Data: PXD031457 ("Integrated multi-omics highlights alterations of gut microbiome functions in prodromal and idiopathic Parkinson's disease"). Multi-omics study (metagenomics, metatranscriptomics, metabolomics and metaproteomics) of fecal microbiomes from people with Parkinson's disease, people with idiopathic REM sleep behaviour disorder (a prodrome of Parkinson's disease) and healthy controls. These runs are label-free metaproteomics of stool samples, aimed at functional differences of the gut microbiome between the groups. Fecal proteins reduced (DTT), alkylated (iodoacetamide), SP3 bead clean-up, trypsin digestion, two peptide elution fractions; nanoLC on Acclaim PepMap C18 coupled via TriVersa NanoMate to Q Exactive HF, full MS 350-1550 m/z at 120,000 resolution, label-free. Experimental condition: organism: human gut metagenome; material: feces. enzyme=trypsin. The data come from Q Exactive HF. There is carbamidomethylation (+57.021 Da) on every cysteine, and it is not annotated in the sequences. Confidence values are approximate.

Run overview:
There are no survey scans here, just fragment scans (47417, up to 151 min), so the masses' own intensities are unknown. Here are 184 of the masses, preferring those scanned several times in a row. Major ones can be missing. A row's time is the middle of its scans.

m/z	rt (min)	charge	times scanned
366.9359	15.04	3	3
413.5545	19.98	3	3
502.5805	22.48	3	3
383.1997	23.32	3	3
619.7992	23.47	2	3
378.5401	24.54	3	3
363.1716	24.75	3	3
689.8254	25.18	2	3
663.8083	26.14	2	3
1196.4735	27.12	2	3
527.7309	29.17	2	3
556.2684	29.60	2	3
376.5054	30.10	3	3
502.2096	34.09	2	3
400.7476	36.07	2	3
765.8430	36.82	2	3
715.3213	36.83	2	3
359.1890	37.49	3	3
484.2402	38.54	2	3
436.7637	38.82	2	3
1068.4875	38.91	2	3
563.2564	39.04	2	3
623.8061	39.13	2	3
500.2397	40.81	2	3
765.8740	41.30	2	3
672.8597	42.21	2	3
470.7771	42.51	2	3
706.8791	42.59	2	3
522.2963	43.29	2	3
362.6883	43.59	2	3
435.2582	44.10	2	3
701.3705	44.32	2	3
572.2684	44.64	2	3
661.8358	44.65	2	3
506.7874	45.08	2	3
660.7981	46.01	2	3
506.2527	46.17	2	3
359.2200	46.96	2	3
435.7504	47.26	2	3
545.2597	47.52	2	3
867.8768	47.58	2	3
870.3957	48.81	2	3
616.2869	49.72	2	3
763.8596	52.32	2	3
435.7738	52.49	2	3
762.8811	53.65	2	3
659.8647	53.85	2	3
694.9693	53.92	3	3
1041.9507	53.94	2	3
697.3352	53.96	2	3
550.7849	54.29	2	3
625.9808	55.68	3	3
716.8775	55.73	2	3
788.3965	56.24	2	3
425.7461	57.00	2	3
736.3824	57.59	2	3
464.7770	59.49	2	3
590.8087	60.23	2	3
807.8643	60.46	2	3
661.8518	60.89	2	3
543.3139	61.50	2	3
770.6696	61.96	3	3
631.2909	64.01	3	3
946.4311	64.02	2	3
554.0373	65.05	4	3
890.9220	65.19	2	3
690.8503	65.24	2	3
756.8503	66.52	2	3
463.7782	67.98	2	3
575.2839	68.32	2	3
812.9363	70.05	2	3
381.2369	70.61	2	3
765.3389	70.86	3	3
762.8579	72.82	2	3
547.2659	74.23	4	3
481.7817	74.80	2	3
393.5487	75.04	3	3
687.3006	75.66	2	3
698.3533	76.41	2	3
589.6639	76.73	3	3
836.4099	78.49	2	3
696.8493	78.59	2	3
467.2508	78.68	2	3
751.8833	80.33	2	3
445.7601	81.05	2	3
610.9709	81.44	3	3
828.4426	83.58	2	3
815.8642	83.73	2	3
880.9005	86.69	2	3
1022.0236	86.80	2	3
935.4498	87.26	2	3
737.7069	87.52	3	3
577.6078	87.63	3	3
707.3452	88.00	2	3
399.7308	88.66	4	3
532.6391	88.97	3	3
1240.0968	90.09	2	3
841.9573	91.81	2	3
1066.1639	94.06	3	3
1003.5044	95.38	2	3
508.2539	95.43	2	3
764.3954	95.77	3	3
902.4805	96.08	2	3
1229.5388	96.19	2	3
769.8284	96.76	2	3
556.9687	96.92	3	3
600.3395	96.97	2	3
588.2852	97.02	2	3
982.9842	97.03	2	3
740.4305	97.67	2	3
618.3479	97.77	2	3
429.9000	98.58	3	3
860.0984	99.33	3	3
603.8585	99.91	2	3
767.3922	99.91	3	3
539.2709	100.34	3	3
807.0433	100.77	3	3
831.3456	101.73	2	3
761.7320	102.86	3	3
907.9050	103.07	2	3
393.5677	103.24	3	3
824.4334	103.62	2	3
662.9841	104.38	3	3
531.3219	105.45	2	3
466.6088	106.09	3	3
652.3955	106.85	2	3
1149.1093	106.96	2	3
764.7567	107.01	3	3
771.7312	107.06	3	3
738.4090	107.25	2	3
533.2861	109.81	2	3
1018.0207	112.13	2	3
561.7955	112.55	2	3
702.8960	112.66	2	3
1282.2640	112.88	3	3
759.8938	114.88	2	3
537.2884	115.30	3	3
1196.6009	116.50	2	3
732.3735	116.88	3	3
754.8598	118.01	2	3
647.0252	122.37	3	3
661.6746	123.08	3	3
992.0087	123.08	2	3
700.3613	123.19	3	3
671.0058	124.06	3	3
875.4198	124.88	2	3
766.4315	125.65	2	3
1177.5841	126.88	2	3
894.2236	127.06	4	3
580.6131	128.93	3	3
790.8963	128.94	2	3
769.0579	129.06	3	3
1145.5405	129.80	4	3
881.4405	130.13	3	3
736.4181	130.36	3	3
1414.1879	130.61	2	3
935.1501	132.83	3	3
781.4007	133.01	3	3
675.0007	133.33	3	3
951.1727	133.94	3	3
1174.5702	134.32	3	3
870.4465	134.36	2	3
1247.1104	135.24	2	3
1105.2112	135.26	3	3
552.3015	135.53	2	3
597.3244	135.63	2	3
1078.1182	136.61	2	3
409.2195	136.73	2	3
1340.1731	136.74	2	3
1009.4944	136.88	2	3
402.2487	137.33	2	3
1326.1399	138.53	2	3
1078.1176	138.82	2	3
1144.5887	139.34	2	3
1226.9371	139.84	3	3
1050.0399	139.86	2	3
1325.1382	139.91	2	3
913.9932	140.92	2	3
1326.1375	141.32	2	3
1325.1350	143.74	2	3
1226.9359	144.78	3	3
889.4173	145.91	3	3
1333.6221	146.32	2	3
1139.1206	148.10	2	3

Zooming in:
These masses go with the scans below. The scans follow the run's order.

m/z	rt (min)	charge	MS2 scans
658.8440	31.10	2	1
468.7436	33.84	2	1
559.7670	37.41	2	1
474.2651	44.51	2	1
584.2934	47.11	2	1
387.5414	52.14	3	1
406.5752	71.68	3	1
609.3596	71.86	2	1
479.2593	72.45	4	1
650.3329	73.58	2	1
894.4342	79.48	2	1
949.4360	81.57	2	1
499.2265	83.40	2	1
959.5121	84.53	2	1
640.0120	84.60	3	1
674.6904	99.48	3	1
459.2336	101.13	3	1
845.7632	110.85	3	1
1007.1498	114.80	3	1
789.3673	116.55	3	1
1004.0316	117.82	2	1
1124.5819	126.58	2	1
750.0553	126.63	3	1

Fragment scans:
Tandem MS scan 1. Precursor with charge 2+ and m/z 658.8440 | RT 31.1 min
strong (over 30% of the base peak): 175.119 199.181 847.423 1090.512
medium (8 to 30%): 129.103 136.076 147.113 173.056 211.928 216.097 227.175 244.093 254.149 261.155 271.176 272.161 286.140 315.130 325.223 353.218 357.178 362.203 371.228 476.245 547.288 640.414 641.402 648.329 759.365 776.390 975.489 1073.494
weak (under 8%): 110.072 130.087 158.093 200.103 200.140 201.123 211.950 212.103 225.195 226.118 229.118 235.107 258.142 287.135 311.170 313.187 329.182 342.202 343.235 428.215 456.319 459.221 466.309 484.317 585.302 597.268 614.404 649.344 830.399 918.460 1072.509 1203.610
Ion assignments: a2 199.181; y11 1090.512; y8 847.423; b2 227.175; y6 648.329; internal-DGA 244.093; y1-18 129.103; y4 476.245; y5 547.288; internal-DGAA 315.130; y10 975.489; y7 776.390; internal-LDG 286.140; y7-17 759.365; y3 362.203; y1 147.113; y2 261.155; internal-LDGA 357.178; y11-17 1073.494; internal-NT 216.097; internal-DG 173.056; internal-LD-28 201.123; b3 342.202; internal-AQ 200.103; y8-17 830.399; y9 918.460; internal-LD 229.118; internal-TAN 287.135; y4-17 459.221; y1-17 130.087; y11-18 1072.509
Peptide: ILDGAAQTANTNK (prob. 99%)

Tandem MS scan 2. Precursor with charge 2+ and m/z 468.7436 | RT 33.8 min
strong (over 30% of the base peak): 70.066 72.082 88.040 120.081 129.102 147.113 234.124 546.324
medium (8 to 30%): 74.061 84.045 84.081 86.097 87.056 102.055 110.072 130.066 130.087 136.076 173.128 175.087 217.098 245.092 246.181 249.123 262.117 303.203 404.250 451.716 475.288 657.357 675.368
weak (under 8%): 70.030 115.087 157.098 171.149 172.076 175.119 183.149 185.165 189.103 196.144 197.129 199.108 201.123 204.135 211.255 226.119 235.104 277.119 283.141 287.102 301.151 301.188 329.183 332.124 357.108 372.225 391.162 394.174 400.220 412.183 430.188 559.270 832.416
Ion assignments: immonium F 120.081; a2 234.124; immonium V 72.082; y6 546.324; y1-18 129.102; y1 147.113; y7 675.368; y1-17 130.087; y4 404.250; immonium K-17 84.081; b2-17 245.092; y5 475.288; y3 303.203; a1 87.056; immonium E 102.055; y2 246.181; y7-18 657.357; b2 262.117; internal-FE-28 249.123; immonium E-18 84.045; immonium T 74.061; b3 391.162; internal-AATG 301.151; internal-FE 277.119; internal-GV 157.098; y7-18^2 329.183
Peptide: NFEAATGVK (prob. 99%)

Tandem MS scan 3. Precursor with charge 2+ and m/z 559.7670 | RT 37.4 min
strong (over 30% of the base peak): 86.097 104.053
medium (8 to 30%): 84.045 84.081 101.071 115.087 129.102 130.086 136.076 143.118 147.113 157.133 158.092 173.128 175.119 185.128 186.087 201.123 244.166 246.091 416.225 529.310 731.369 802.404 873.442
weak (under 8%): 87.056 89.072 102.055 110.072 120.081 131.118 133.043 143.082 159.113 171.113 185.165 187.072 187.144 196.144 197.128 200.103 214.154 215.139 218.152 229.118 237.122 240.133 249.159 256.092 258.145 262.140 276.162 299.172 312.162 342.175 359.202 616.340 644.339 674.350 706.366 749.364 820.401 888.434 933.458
Ion assignments: immonium L/I 86.097; immonium M 104.053; y1 175.119; y5 529.310; y8 802.404; y7 731.369; internal-AA-28 115.087; y4 416.225; internal-DL-28 201.123; b3 246.091; y1-17 158.092; y9 873.442; internal-LG-28 143.118; internal-AA 143.082; y3 359.202; y6 644.339; a2 87.056; y3-17 342.175; internal-DL 229.118; internal-LG 171.113
Peptide: GGMAASDLGPSR (prob. 99%)

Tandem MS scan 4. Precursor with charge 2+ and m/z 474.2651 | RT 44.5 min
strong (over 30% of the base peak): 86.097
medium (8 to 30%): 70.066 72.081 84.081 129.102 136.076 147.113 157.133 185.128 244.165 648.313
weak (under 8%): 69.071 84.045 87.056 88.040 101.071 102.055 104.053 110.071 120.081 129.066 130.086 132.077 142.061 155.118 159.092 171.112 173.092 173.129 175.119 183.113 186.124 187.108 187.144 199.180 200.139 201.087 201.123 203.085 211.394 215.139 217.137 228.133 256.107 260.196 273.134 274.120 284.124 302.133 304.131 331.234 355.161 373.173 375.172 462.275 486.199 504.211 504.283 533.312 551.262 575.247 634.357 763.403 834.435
Ion assignments: immonium L/I 86.097; a2 157.133; b2 185.128; y1 147.113; y1-18 129.102; immonium K-17 84.081; y2 260.196; y3 331.234; y1-17 130.086; immonium M 104.053; y8 834.435; immonium E 102.055; internal-AET 302.133; y7 763.403; y6 634.357; internal-AMA 274.120; internal-TAMA 375.172; y4 462.275; immonium E-18 84.045; internal-TA 173.092; internal-AE 201.087; internal-AETA 373.173; internal-AM 203.085; internal-AET-18 284.124; y5 533.312; internal-TAM 304.131
Peptide: IAETAMAIK (prob. 99%)

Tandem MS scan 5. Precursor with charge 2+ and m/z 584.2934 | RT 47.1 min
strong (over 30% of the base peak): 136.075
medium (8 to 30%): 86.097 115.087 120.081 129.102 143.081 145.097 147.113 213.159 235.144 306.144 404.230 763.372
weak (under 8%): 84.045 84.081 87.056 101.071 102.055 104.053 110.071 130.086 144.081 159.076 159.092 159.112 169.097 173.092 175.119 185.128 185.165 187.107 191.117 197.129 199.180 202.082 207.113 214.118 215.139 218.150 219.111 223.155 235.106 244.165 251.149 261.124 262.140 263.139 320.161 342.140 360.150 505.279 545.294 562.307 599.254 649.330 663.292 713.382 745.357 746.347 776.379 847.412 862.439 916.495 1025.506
Ion assignments: immonium Y 136.075; internal-YV-28 235.144; y7 763.372; a2 115.087; b3 306.144; y1-18 129.102; y1 147.113; b2 143.081; y3 404.230; y8 862.439; immonium K-17 84.081; y6 649.330; y2 218.150; y1-17 130.086; immonium W 159.092; b8-18 746.347; internal-AY-28 207.113; internal-NSGT 360.150; internal-YV 263.139; internal-VN 214.118; immonium N 87.056; internal-AY 235.106; y7-18 745.357; y9 1025.506; internal-NS 202.082; y4 505.279; internal-GT 159.076
Peptide: AAYVNSGTWAK (prob. 99%)

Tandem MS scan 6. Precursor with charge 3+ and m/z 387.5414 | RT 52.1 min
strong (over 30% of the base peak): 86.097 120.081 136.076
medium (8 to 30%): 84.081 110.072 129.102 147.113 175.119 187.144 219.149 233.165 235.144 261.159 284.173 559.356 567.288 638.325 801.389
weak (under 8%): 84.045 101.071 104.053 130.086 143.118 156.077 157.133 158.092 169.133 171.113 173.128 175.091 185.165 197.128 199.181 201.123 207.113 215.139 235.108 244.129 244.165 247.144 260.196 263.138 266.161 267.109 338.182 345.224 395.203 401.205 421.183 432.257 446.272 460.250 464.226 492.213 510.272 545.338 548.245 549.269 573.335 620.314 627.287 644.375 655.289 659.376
Ion assignments: immonium L/I 86.097; immonium F 120.081; immonium Y 136.076; internal-FV-28 219.149; y6 638.325; a2 233.165; internal-VY-28 235.144; y5 567.288; y1-18 129.102; y7 801.389; y2 284.173; immonium K-17 84.081; immonium H 110.072; y1 147.113; b2 261.159; y2-18 266.161; internal-FV 247.144; y1-17 130.086; y3^2 207.113; y4 510.272; internal-VY 263.138; internal-YA 235.108; internal-GPEH 421.183; internal-EH 267.109; immonium E-18 84.045; y6-18 620.314; y3-18 395.203
Peptide: LFVYAGPEHK (prob. 99%)

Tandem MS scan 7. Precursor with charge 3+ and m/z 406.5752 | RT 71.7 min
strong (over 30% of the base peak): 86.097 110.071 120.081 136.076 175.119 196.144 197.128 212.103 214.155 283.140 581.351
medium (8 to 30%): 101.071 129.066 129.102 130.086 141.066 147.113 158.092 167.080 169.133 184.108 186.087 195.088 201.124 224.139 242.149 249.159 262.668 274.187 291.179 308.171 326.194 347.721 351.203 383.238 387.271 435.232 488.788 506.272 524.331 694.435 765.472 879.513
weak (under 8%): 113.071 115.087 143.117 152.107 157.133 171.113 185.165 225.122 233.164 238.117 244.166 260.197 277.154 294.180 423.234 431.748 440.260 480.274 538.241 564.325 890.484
Ion assignments: immonium L/I 86.097; y5 581.351; a2 214.155; internal-PN 212.103; internal-PNA 283.140; y1 175.119; immonium H 110.071; y8 879.513; y6 694.435; y7 765.472; y3 387.271; b2-18 224.139; y4^2 262.668; y4 524.331; y5^2 291.179; y2 274.187; y1-17 158.092; internal-LGH 308.171; internal-GH 195.088; internal-PN-28 184.108; b5-18 506.272; y9^3 326.194; internal-NA 186.087; y9^2 488.788; y6^2 347.721; a1 101.071; b4-18 435.232; y7^2 383.238; b2 242.149; y8^2 440.260; y8-17^2 431.748; internal-LG-28 143.117; y9-17^2 480.274; internal-LG 171.113; b2-17 225.122; y5-17 564.325
Peptide: QLPNALGHLVR (prob. 99%)

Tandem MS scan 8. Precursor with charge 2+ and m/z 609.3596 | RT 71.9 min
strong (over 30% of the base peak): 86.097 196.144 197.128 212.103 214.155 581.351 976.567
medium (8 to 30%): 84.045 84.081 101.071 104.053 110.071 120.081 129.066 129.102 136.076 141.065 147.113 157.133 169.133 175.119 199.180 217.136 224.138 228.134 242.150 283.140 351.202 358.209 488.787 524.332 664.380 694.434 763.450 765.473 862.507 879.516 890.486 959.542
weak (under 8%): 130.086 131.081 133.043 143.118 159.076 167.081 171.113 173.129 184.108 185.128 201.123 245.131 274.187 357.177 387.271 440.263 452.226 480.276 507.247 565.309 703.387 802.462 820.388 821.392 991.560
Same neutral mass as scan 7, at another charge and at about the same time. Recurring here: that scan's y3, y4, y5, y6, y7, y8, y8^2 and y9^2.
Ion assignments: y9 976.567; immonium L/I 86.097; a2 214.155; y5 581.351; internal-PN 212.103; y9^2 488.787; internal-PNA 283.140; y6 694.434; y7 765.473; y8 879.516; y1 175.119; b2-18 224.138; b2 242.150; a1 101.071; immonium Q-17 84.045; internal-AL-28 157.133; immonium H 110.071; y9-17 959.542; y4 524.332; y8^2 440.263; y9-17^2 480.276; internal-AL 185.128; internal-PN-28 184.108; internal-LG 171.113; internal-LG-28 143.118; y3 387.271; y2 274.187
Peptide: QLPNALGHLVR (prob. 99%)

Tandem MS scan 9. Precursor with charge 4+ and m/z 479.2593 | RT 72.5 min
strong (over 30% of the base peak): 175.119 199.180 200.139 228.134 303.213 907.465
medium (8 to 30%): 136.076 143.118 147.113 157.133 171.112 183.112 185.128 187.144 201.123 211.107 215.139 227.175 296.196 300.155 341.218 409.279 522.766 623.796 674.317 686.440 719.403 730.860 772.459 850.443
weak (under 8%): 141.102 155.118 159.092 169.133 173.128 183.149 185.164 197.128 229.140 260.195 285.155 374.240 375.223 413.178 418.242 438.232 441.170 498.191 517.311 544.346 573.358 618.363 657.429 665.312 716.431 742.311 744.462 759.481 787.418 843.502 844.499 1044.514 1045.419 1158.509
Ion assignments: y2 303.213; b2 228.134; internal-LI-28 199.180; a2 200.139; y1 175.119; y8 907.465; internal-TV-18 183.112; y12^2 674.317; y9^2 522.766; internal-IT-28 187.144; b2-17 211.107; y13^2 730.860; b3 341.218; y6 719.403; internal-LI 227.175; internal-IT 215.139; y11^2 623.796; y7 850.443; internal-TV 201.123; y3 418.242; internal-IT-18 197.128; internal-TV-28 173.128; y5 618.363; y12-18^2 665.312; internal-TSDH 441.170; y4 517.311
Peptide: LNLIITSDHGMTTVDKR (prob. 99%)

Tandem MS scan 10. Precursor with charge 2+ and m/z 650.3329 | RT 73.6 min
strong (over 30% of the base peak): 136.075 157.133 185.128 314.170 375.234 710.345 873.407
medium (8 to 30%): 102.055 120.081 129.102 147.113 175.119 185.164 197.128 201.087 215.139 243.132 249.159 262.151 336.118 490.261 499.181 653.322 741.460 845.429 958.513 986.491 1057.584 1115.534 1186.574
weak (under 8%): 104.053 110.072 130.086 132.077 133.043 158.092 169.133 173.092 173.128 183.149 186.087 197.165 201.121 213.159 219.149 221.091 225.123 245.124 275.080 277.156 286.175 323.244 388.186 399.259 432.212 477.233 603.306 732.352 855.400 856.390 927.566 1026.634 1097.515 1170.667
Ion assignments: b2 185.128; y7 873.407; y6 710.345; b3 314.170; a2 157.133; immonium Y 136.075; y3 375.234; y1 175.119; internal-EI-28 215.139; y8 986.491; internal-AE 201.087; y9 1115.534; immonium E 102.055; y5 653.322; y4 490.261; internal-EI 243.132; internal-GYD 336.118; internal-YGYD 499.181; internal-IY-28 249.159; y10 1186.574; y2 262.151; a3 286.175; y2-17 245.124; internal-IY 277.156; internal-IS 201.121; y1-17 158.092; y9-18 1097.515; internal-YG 221.091; internal-IS-28 173.128; internal-AE-28 173.092; internal-AEIY 477.233; internal-EI-18 225.123; y7-18 855.400
Peptide: LAEIYGYDISR (prob. 99%)

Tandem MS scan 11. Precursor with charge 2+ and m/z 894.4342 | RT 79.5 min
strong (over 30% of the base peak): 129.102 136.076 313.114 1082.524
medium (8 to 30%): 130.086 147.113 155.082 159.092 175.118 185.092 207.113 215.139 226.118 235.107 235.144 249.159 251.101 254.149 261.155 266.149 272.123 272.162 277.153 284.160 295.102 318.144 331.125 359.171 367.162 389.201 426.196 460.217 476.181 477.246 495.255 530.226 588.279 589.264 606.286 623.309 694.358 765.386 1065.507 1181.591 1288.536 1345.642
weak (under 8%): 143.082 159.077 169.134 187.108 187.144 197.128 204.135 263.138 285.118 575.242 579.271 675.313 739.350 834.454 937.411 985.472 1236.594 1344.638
Ion assignments: y10 1082.524; immonium Y 136.076; b4-18 313.114; y1-18 129.102; b6-18 589.264; internal-PGYAA 460.217; internal-VPG 254.149; y4 495.255; y1 147.113; internal-PGYAAQ 588.279; b5-18 426.196; y6 694.358; y10-17 1065.507; y5 623.309; internal-YA 235.107; y11 1181.591; internal-PGY 318.144; y7 765.386; internal-TI 215.139; b4 331.125; y2 261.155; y1-17 130.086; internal-IY 277.153; y5-17 606.286; internal-IY-28 249.159; internal-GTI 272.162; internal-PG 155.082; internal-YA-28 207.113; internal-YV-28 235.144; y4-18 477.246; internal-YV 263.138; internal-GT 159.077; internal-VP 197.128; internal-AA 143.082; internal-TI-28 187.144; internal-VP-28 169.134; y9 985.472
Peptide: GDGTIYVPGYAAQSFNK (prob. 99%)

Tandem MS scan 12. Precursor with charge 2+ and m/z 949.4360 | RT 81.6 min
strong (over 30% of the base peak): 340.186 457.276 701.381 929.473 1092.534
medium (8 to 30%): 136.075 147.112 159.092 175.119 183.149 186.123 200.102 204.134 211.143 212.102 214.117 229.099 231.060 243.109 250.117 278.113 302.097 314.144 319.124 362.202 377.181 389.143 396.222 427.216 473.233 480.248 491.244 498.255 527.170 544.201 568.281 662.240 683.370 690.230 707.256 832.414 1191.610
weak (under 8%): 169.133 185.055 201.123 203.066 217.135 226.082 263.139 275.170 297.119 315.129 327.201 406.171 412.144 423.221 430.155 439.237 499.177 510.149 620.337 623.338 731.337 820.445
Ion assignments: y7 701.381; y9 929.473; y10 1092.534; internal-PLE 340.186; b2 231.060; y4 362.202; immonium Y 136.075; y5 491.244; b3 302.097; internal-AQ 200.102; b6 707.256; b5-17 527.170; internal-NY 278.113; y11 1191.610; internal-QN 243.109; y2 204.134; b6-17 690.230; internal-PL 211.143; y8 832.414; internal-PMPLE 568.281; b5 544.201; y2-18 186.123; y1 147.112; internal-NYV 377.181; internal-AQN 314.144; y5-18 473.233; internal-PL-28 183.149; internal-PLESA 498.255; internal-PM 229.099; y7-18 683.370; internal-NY-28 250.117; internal-PLES 427.216; internal-DAQ 315.129; b4 430.155; b4-18 412.144; internal-YV 263.139; y3 275.170; a2 203.066; internal-QNY 406.171; internal-PMPL 439.237
Peptide: DDAQNYVYPMPLESAGK (prob. 99%)

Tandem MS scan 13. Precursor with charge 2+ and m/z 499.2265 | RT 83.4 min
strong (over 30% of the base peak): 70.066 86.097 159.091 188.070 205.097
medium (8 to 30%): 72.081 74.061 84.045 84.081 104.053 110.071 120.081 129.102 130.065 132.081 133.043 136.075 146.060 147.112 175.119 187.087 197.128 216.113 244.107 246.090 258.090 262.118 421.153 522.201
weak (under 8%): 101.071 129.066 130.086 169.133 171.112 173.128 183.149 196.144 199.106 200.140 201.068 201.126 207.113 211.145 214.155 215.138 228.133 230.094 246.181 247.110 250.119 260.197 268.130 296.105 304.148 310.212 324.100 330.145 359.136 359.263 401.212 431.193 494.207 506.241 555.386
Ion assignments: immonium L/I 86.097; y1 205.097; immonium W 159.091; immonium P 70.066; y2 262.118; immonium C(cam) 133.043; internal-PCY 421.153; immonium Y 136.075; b4 522.201; a1 74.061; y1-18 187.087; y2-18 244.107; a2 171.112; b3 359.136; a4 494.207; b2 199.106
Peptide: TPCYITGW (prob. 70%)

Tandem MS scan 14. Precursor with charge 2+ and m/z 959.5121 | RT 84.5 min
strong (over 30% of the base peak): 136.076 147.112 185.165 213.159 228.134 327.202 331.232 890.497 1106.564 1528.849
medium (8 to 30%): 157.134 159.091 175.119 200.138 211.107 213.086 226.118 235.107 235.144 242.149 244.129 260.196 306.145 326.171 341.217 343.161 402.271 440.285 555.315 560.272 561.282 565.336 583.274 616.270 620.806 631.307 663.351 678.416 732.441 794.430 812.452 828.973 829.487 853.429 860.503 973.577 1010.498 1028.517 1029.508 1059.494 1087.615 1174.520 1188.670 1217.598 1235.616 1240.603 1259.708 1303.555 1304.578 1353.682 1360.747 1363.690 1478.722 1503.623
Ion assignments: b3 327.202; immonium Y 136.076; a2 185.165; internal-IN 228.134; b2 213.159; y1 147.112; y8 890.497; y3 331.232; y10 1106.564; y2 260.196; y4 402.271; b9 1028.517; b11 1240.603; internal-PD 213.086; y11 1235.616; internal-NLD 343.161; internal-IN-28 200.138; y5 565.336; internal-PDI 326.171; y13 1478.722; y12 1363.690; internal-PDIYAA 631.307; y6 678.416; b12 1353.682; b7 812.452; b5 555.315; internal-YAA 306.145; internal-YA 235.107; b7-18 794.430; internal-INL 341.217; internal-DK 244.129; y15^2 853.429; internal-PDIYA 560.272; b9-18 1010.498; y11-18 1217.598; b11^2 620.806; b4 440.285
Peptide: VINLDKESEPDIYAAIK (prob. 99%)
Likely also present: YVKPATATNLQPTVLFR, 2+, precursor 960.04. Ions: y1 175.119; y6 732.441; y7 860.503; y8 973.577; y10 1188.670; y11 1259.708; y12 1360.747; y14 1528.849

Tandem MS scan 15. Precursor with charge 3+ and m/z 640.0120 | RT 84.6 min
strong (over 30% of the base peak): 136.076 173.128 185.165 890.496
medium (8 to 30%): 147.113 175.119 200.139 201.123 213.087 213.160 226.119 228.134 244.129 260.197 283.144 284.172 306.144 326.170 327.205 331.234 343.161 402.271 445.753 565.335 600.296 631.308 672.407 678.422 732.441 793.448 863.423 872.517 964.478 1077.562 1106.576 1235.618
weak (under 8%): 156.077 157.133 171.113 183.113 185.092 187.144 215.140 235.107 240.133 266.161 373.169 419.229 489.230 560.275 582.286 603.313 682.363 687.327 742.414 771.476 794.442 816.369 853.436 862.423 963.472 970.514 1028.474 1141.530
Same neutral mass as scan 14, in a different charge state and at about the same time. Recurring here: that scan's y3, y4, y5, y6, y8, y10, y11 and y15^2.
Ion assignments: a2 185.165; immonium Y 136.076; y8 890.496; internal-IN 228.134; b2 213.160; internal-IN-28 200.139; y1 147.113; internal-PD 213.087; y5 565.335; y8^2 445.753; y2 260.197; y4 402.271; y6 678.422; y10 1106.576; y7 793.448; internal-PDIYAA 631.308; b3 327.205; internal-DK 244.129; y3 331.234; internal-PDI 326.170; y11 1235.618; internal-YAA 306.144; internal-NLD 343.161; internal-IYAA 419.229; y15^2 853.436; internal-PDIYA 560.275; b7-18 794.442; internal-PD-28 185.092; y12^2 682.363; internal-YA 235.107; internal-DKE 373.169
Peptide: VINLDKESEPDIYAAIK (prob. 99%)

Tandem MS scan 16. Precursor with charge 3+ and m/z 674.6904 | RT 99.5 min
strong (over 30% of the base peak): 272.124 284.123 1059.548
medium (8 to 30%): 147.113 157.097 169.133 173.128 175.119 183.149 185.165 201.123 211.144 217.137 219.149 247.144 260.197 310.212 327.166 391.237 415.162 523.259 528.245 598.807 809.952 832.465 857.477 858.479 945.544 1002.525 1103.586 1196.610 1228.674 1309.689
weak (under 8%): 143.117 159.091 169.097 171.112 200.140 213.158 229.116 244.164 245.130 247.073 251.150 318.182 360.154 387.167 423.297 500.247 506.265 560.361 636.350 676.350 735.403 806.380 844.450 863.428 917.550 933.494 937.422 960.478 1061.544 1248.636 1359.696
Ion assignments: b3 272.124; internal-PAD 284.123; y11 1059.548; internal-PLV 310.212; b2 157.097; y12 1196.610; y1 147.113; y12^2 598.807; internal-PADM 415.162; y16^2 809.952; y2 260.197; y13 1309.689; y3 391.237; internal-PADMI 528.245; y10 1002.525; y4 506.265; internal-PLVL 423.297; y8 844.450
Peptide: VGDMPLVLHGGTGIPADMIK isolated at M+1 (prob. 99%)

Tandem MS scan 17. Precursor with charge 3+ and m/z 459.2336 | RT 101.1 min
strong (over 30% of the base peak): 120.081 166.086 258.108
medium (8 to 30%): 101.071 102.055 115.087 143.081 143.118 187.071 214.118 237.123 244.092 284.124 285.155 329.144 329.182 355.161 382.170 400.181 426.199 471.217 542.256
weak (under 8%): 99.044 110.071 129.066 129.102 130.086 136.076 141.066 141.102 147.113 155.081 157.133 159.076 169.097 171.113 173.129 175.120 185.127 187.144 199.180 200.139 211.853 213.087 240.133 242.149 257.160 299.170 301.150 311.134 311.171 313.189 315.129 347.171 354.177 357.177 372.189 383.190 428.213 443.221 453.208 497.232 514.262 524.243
Ion assignments: immonium F 120.081; y1 166.086; b3 258.108; internal-AD 187.071; b4 329.144; b6 471.217; immonium Q 101.071; a2 115.087; b5 400.181; b2 143.081; internal-GEG 244.092; internal-AAA 214.118; y2 237.123; b5-18 382.170; internal-IG-28 143.118; b7 542.256; internal-AAAA 285.155; immonium E 102.055; internal-IG 171.113; b4-18 311.134; internal-AD-28 159.076; b6-18 453.208; internal-GLQ 299.170; y3-18 347.171; a4 301.150; internal-IGEG 357.177; internal-AI-28 157.133; internal-AI 185.127; a5 372.189; internal-LQ 242.149; a6 443.221; internal-LQA 313.189; internal-EGLQ 428.213; a7 514.262; b7-18 524.243
Peptide: AADAAAAIGEGLQAF (prob. 99%)

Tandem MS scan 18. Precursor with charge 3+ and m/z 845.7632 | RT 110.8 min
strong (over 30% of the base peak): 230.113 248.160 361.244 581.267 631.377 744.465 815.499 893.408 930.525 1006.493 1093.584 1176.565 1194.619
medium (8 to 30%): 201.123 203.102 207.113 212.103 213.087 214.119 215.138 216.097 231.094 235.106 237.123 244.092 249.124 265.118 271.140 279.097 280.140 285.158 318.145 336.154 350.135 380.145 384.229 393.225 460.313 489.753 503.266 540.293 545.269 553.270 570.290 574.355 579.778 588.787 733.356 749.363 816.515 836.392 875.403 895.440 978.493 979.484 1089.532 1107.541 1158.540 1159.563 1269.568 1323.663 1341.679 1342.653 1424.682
Ion assignments: y6 631.377; y9 930.525; b10 1006.493; y2 248.160; b9 893.408; y7 744.465; y8 815.499; b5 581.267; y3 361.244; y10 1093.584; b12-18 1176.565; internal-TY-28 237.123; a5 553.270; internal-GNV 271.140; b2 231.094; internal-SF-28 207.113; internal-TYD 380.145; internal-TSF-18 318.145; a2 203.102; b11 1107.541; b11-18 1089.532; y4 460.313; internal-YD 279.097; internal-YDA 350.135; y5 574.355; internal-SF 235.106; a10 978.493; b9-18 875.403; internal-TY 265.118; b7 749.363; b14-18 1424.682; b12-18^2 588.787; b8 836.392; b2-18 213.087; internal-FT 249.124; b11-18^2 545.269; internal-IT 215.138; internal-TSF 336.154; internal-VN 214.119; internal-ASG 216.097
Peptide: TEVNHPASGITSFTYDALGNVLTK (prob. 99%)

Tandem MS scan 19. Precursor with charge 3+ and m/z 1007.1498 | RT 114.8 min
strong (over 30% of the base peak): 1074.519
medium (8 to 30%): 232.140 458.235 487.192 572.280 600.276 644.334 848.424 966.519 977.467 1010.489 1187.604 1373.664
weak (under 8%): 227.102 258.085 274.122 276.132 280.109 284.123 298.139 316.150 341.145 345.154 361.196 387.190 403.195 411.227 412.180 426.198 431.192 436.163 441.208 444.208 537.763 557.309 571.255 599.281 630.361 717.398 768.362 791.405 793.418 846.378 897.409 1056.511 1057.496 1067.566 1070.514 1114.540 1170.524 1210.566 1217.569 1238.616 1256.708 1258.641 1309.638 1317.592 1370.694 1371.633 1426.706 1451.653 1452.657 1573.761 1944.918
Ion assignments: y10 1074.519; y4 458.235; y8 848.424; b5 600.276; y6 644.334; y2 232.140; y13 1373.664; a5 572.280; y11 1187.604; b4 487.192; y9 977.467; b9 1010.489; b8 897.409; b10 1170.524; y10^2 537.763; y12 1258.641; internal-PE 227.102; internal-PEG 284.123; y4-17 441.208; internal-PAE 298.139; y5 557.309; y10-17 1057.496; internal-CFQ 436.163; y10-18 1056.511; b11 1317.592; y7 791.405; internal-FQ 276.132; internal-LC 274.122; internal-QSLD 444.208; internal-SLD 316.150; internal-PEGF 431.192; internal-PAELC 571.255; b7 768.362; b17 1944.918
Peptide: YEGHIPAELCFQSLDALPEGFSVPEGR isolated at M+1 (prob. 99%)

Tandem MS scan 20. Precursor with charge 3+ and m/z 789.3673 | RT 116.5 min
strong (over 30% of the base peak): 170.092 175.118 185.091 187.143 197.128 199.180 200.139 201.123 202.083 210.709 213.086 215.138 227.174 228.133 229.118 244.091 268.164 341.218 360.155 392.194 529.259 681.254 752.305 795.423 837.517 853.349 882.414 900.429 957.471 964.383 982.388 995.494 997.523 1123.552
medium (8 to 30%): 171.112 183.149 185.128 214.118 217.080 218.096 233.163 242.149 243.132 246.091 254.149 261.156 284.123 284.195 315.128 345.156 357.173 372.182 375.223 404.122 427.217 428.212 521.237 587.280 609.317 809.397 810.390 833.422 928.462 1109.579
Ion assignments: y7 853.349; y8 982.388; y6 752.305; b8 900.429; b2 215.138; b2-18 197.128; a2 187.143; y8-18 964.383; y3 392.194; b5 529.259; b3-18 268.164; b9-18 995.494; b8-18 882.414; internal-ADQ 315.128; y4 521.237; internal-CEN 404.122; internal-DQI 357.173; internal-ADQI 428.212
Peptide: LTADQIEEIASNVETACENMK (prob. 90%)

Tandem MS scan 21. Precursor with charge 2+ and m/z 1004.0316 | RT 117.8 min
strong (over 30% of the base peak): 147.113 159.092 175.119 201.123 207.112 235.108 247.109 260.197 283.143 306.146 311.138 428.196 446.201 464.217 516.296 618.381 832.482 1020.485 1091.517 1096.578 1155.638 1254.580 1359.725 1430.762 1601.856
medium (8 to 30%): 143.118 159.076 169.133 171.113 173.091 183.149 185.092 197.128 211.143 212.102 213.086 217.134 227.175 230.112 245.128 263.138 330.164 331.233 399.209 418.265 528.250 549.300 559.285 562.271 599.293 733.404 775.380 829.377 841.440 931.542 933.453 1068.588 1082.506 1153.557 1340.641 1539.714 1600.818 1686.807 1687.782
Ion assignments: a2 207.112; b2 235.108; b5-18 446.201; y14 1430.762; y1 147.113; y13 1359.725; b3 306.146; y8 832.482; b5 464.217; y11 1155.638; y2 260.197; y6 618.381; y4 418.265; y9 931.542; y7 733.404; b6-18 559.285; internal-ATG-18 212.102; internal-ATG 230.112; y3 331.233
Peptide: SFATGIAGFSHVVDSLSAIK (prob. 99%)
Likely also present: YFLGGSSADLTNVFGDIYASGTNVYHSR, 3+, precursor 1004.48. Ions: y1 175.119; b2 311.138; y3 399.209; y4 562.271; y6 775.380; y8 933.453; y9 1020.485; y10 1091.517; y11 1254.580; y14 1539.714

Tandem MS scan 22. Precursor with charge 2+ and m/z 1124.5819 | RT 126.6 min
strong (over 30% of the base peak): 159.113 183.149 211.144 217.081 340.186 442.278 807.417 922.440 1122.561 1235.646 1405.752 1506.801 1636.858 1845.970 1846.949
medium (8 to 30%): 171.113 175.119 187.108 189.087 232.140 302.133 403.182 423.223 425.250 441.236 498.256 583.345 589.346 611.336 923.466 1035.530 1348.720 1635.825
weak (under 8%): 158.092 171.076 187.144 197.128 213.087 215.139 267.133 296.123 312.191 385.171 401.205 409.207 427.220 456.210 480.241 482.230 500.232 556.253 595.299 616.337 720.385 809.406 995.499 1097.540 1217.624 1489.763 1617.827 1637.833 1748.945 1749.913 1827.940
Ion assignments: y7 807.417; y11 1235.646; y4 442.278; y10 1122.561; y14 1506.801; y13 1405.752; internal-PLE 340.186; y17 1845.970; internal-PL-28 183.149; internal-PL 211.144; y8 922.440; a2 159.113; internal-DT 217.081; y5 589.346; internal-TPLE 441.236; y9 1035.530; b3 302.133; y15 1635.825; b2 187.108; y12 1348.720; y2 232.140; y1 175.119; b4 403.182; internal-PLETG 498.256; y4-17 425.250; internal-PLETGI 611.336; internal-DT-28 189.087; internal-GI 171.113; y15-18 1617.827; y16 1748.945; internal-TPL 312.191; b4-18 385.171; b5 500.232; y6 720.385; y1-17 158.092; b10-18 995.499; internal-DTPL 427.220; internal-LETG 401.205; b5-18 482.230; y14-17 1489.763; y11-18 1217.624
Peptide: SVDTPLETGILSIDSMFPIGR (prob. 99%)

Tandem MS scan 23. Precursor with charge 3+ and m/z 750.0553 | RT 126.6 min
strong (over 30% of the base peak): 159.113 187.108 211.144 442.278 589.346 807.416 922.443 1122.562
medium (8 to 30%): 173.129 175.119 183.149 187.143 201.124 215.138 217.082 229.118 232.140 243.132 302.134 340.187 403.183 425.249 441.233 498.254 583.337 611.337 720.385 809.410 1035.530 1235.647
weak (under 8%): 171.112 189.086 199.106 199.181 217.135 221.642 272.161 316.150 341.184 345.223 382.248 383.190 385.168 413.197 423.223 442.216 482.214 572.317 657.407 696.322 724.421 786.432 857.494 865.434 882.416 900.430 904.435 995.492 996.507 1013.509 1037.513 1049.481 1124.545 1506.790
The same neutral mass as scan 22, at another charge and at about the same time. Shared peaks include scan 22's y5, y6, y7, y8, y9, y10, y11 and y14.
Ion assignments: y8 922.443; y7 807.416; y4 442.278; a2 159.113; y5 589.346; y10 1122.562; b2 187.108; internal-PL 211.144; internal-PL-28 183.149; y1 175.119; internal-PLE 340.187; internal-LS-28 173.129; y11 1235.647; internal-DT 217.082; y6 720.385; internal-LS 201.124; y9 1035.530; b4 403.183; y4-17 425.249; b3 302.134; internal-PLETG 498.254; y2 232.140; y15-18^2 809.410; internal-TPLE 441.233; internal-ID 229.118; internal-PLETGI 611.337; internal-LE-28 215.138; internal-LE 243.132; b9-18 882.416; internal-TGI 272.161; b9 900.430; y8-18 904.435; internal-VDT 316.150; y3 345.223; internal-TP 199.106; y14 1506.790; internal-GI 171.112; b10 1013.509; y4^2 221.642; y5-17 572.317; internal-DT-28 189.086; b4-18 385.168
Peptide: SVDTPLETGILSIDSMFPIGR (prob. 99%)

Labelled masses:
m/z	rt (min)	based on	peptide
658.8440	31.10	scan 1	ILDGAAQTANTNK
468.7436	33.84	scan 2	NFEAATGVK
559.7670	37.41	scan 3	GGMAASDLGPSR
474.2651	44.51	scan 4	IAETAMAIK
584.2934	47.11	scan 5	AAYVNSGTWAK
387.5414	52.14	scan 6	LFVYAGPEHK
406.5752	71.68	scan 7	QLPNALGHLVR
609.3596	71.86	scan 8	QLPNALGHLVR
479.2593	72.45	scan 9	LNLIITSDHGMTTVDKR
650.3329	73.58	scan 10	LAEIYGYDISR
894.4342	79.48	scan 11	GDGTIYVPGYAAQSFNK
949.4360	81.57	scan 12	DDAQNYVYPMPLESAGK
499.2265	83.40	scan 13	TPCYITGW (uncertain)
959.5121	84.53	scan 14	VINLDKESEPDIYAAIK
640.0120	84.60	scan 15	VINLDKESEPDIYAAIK
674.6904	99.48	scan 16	VGDMPLVLHGGTGIPADMIK isolated at M+1
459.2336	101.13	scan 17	AADAAAAIGEGLQAF
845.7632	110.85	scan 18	TEVNHPASGITSFTYDALGNVLTK
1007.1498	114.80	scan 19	YEGHIPAELCFQSLDALPEGFSVPEGR isolated at M+1
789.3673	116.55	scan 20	LTADQIEEIASNVETACENMK
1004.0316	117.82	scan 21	SFATGIAGFSHVVDSLSAIK
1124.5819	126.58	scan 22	SVDTPLETGILSIDSMFPIGR
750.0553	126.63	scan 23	SVDTPLETGILSIDSMFPIGR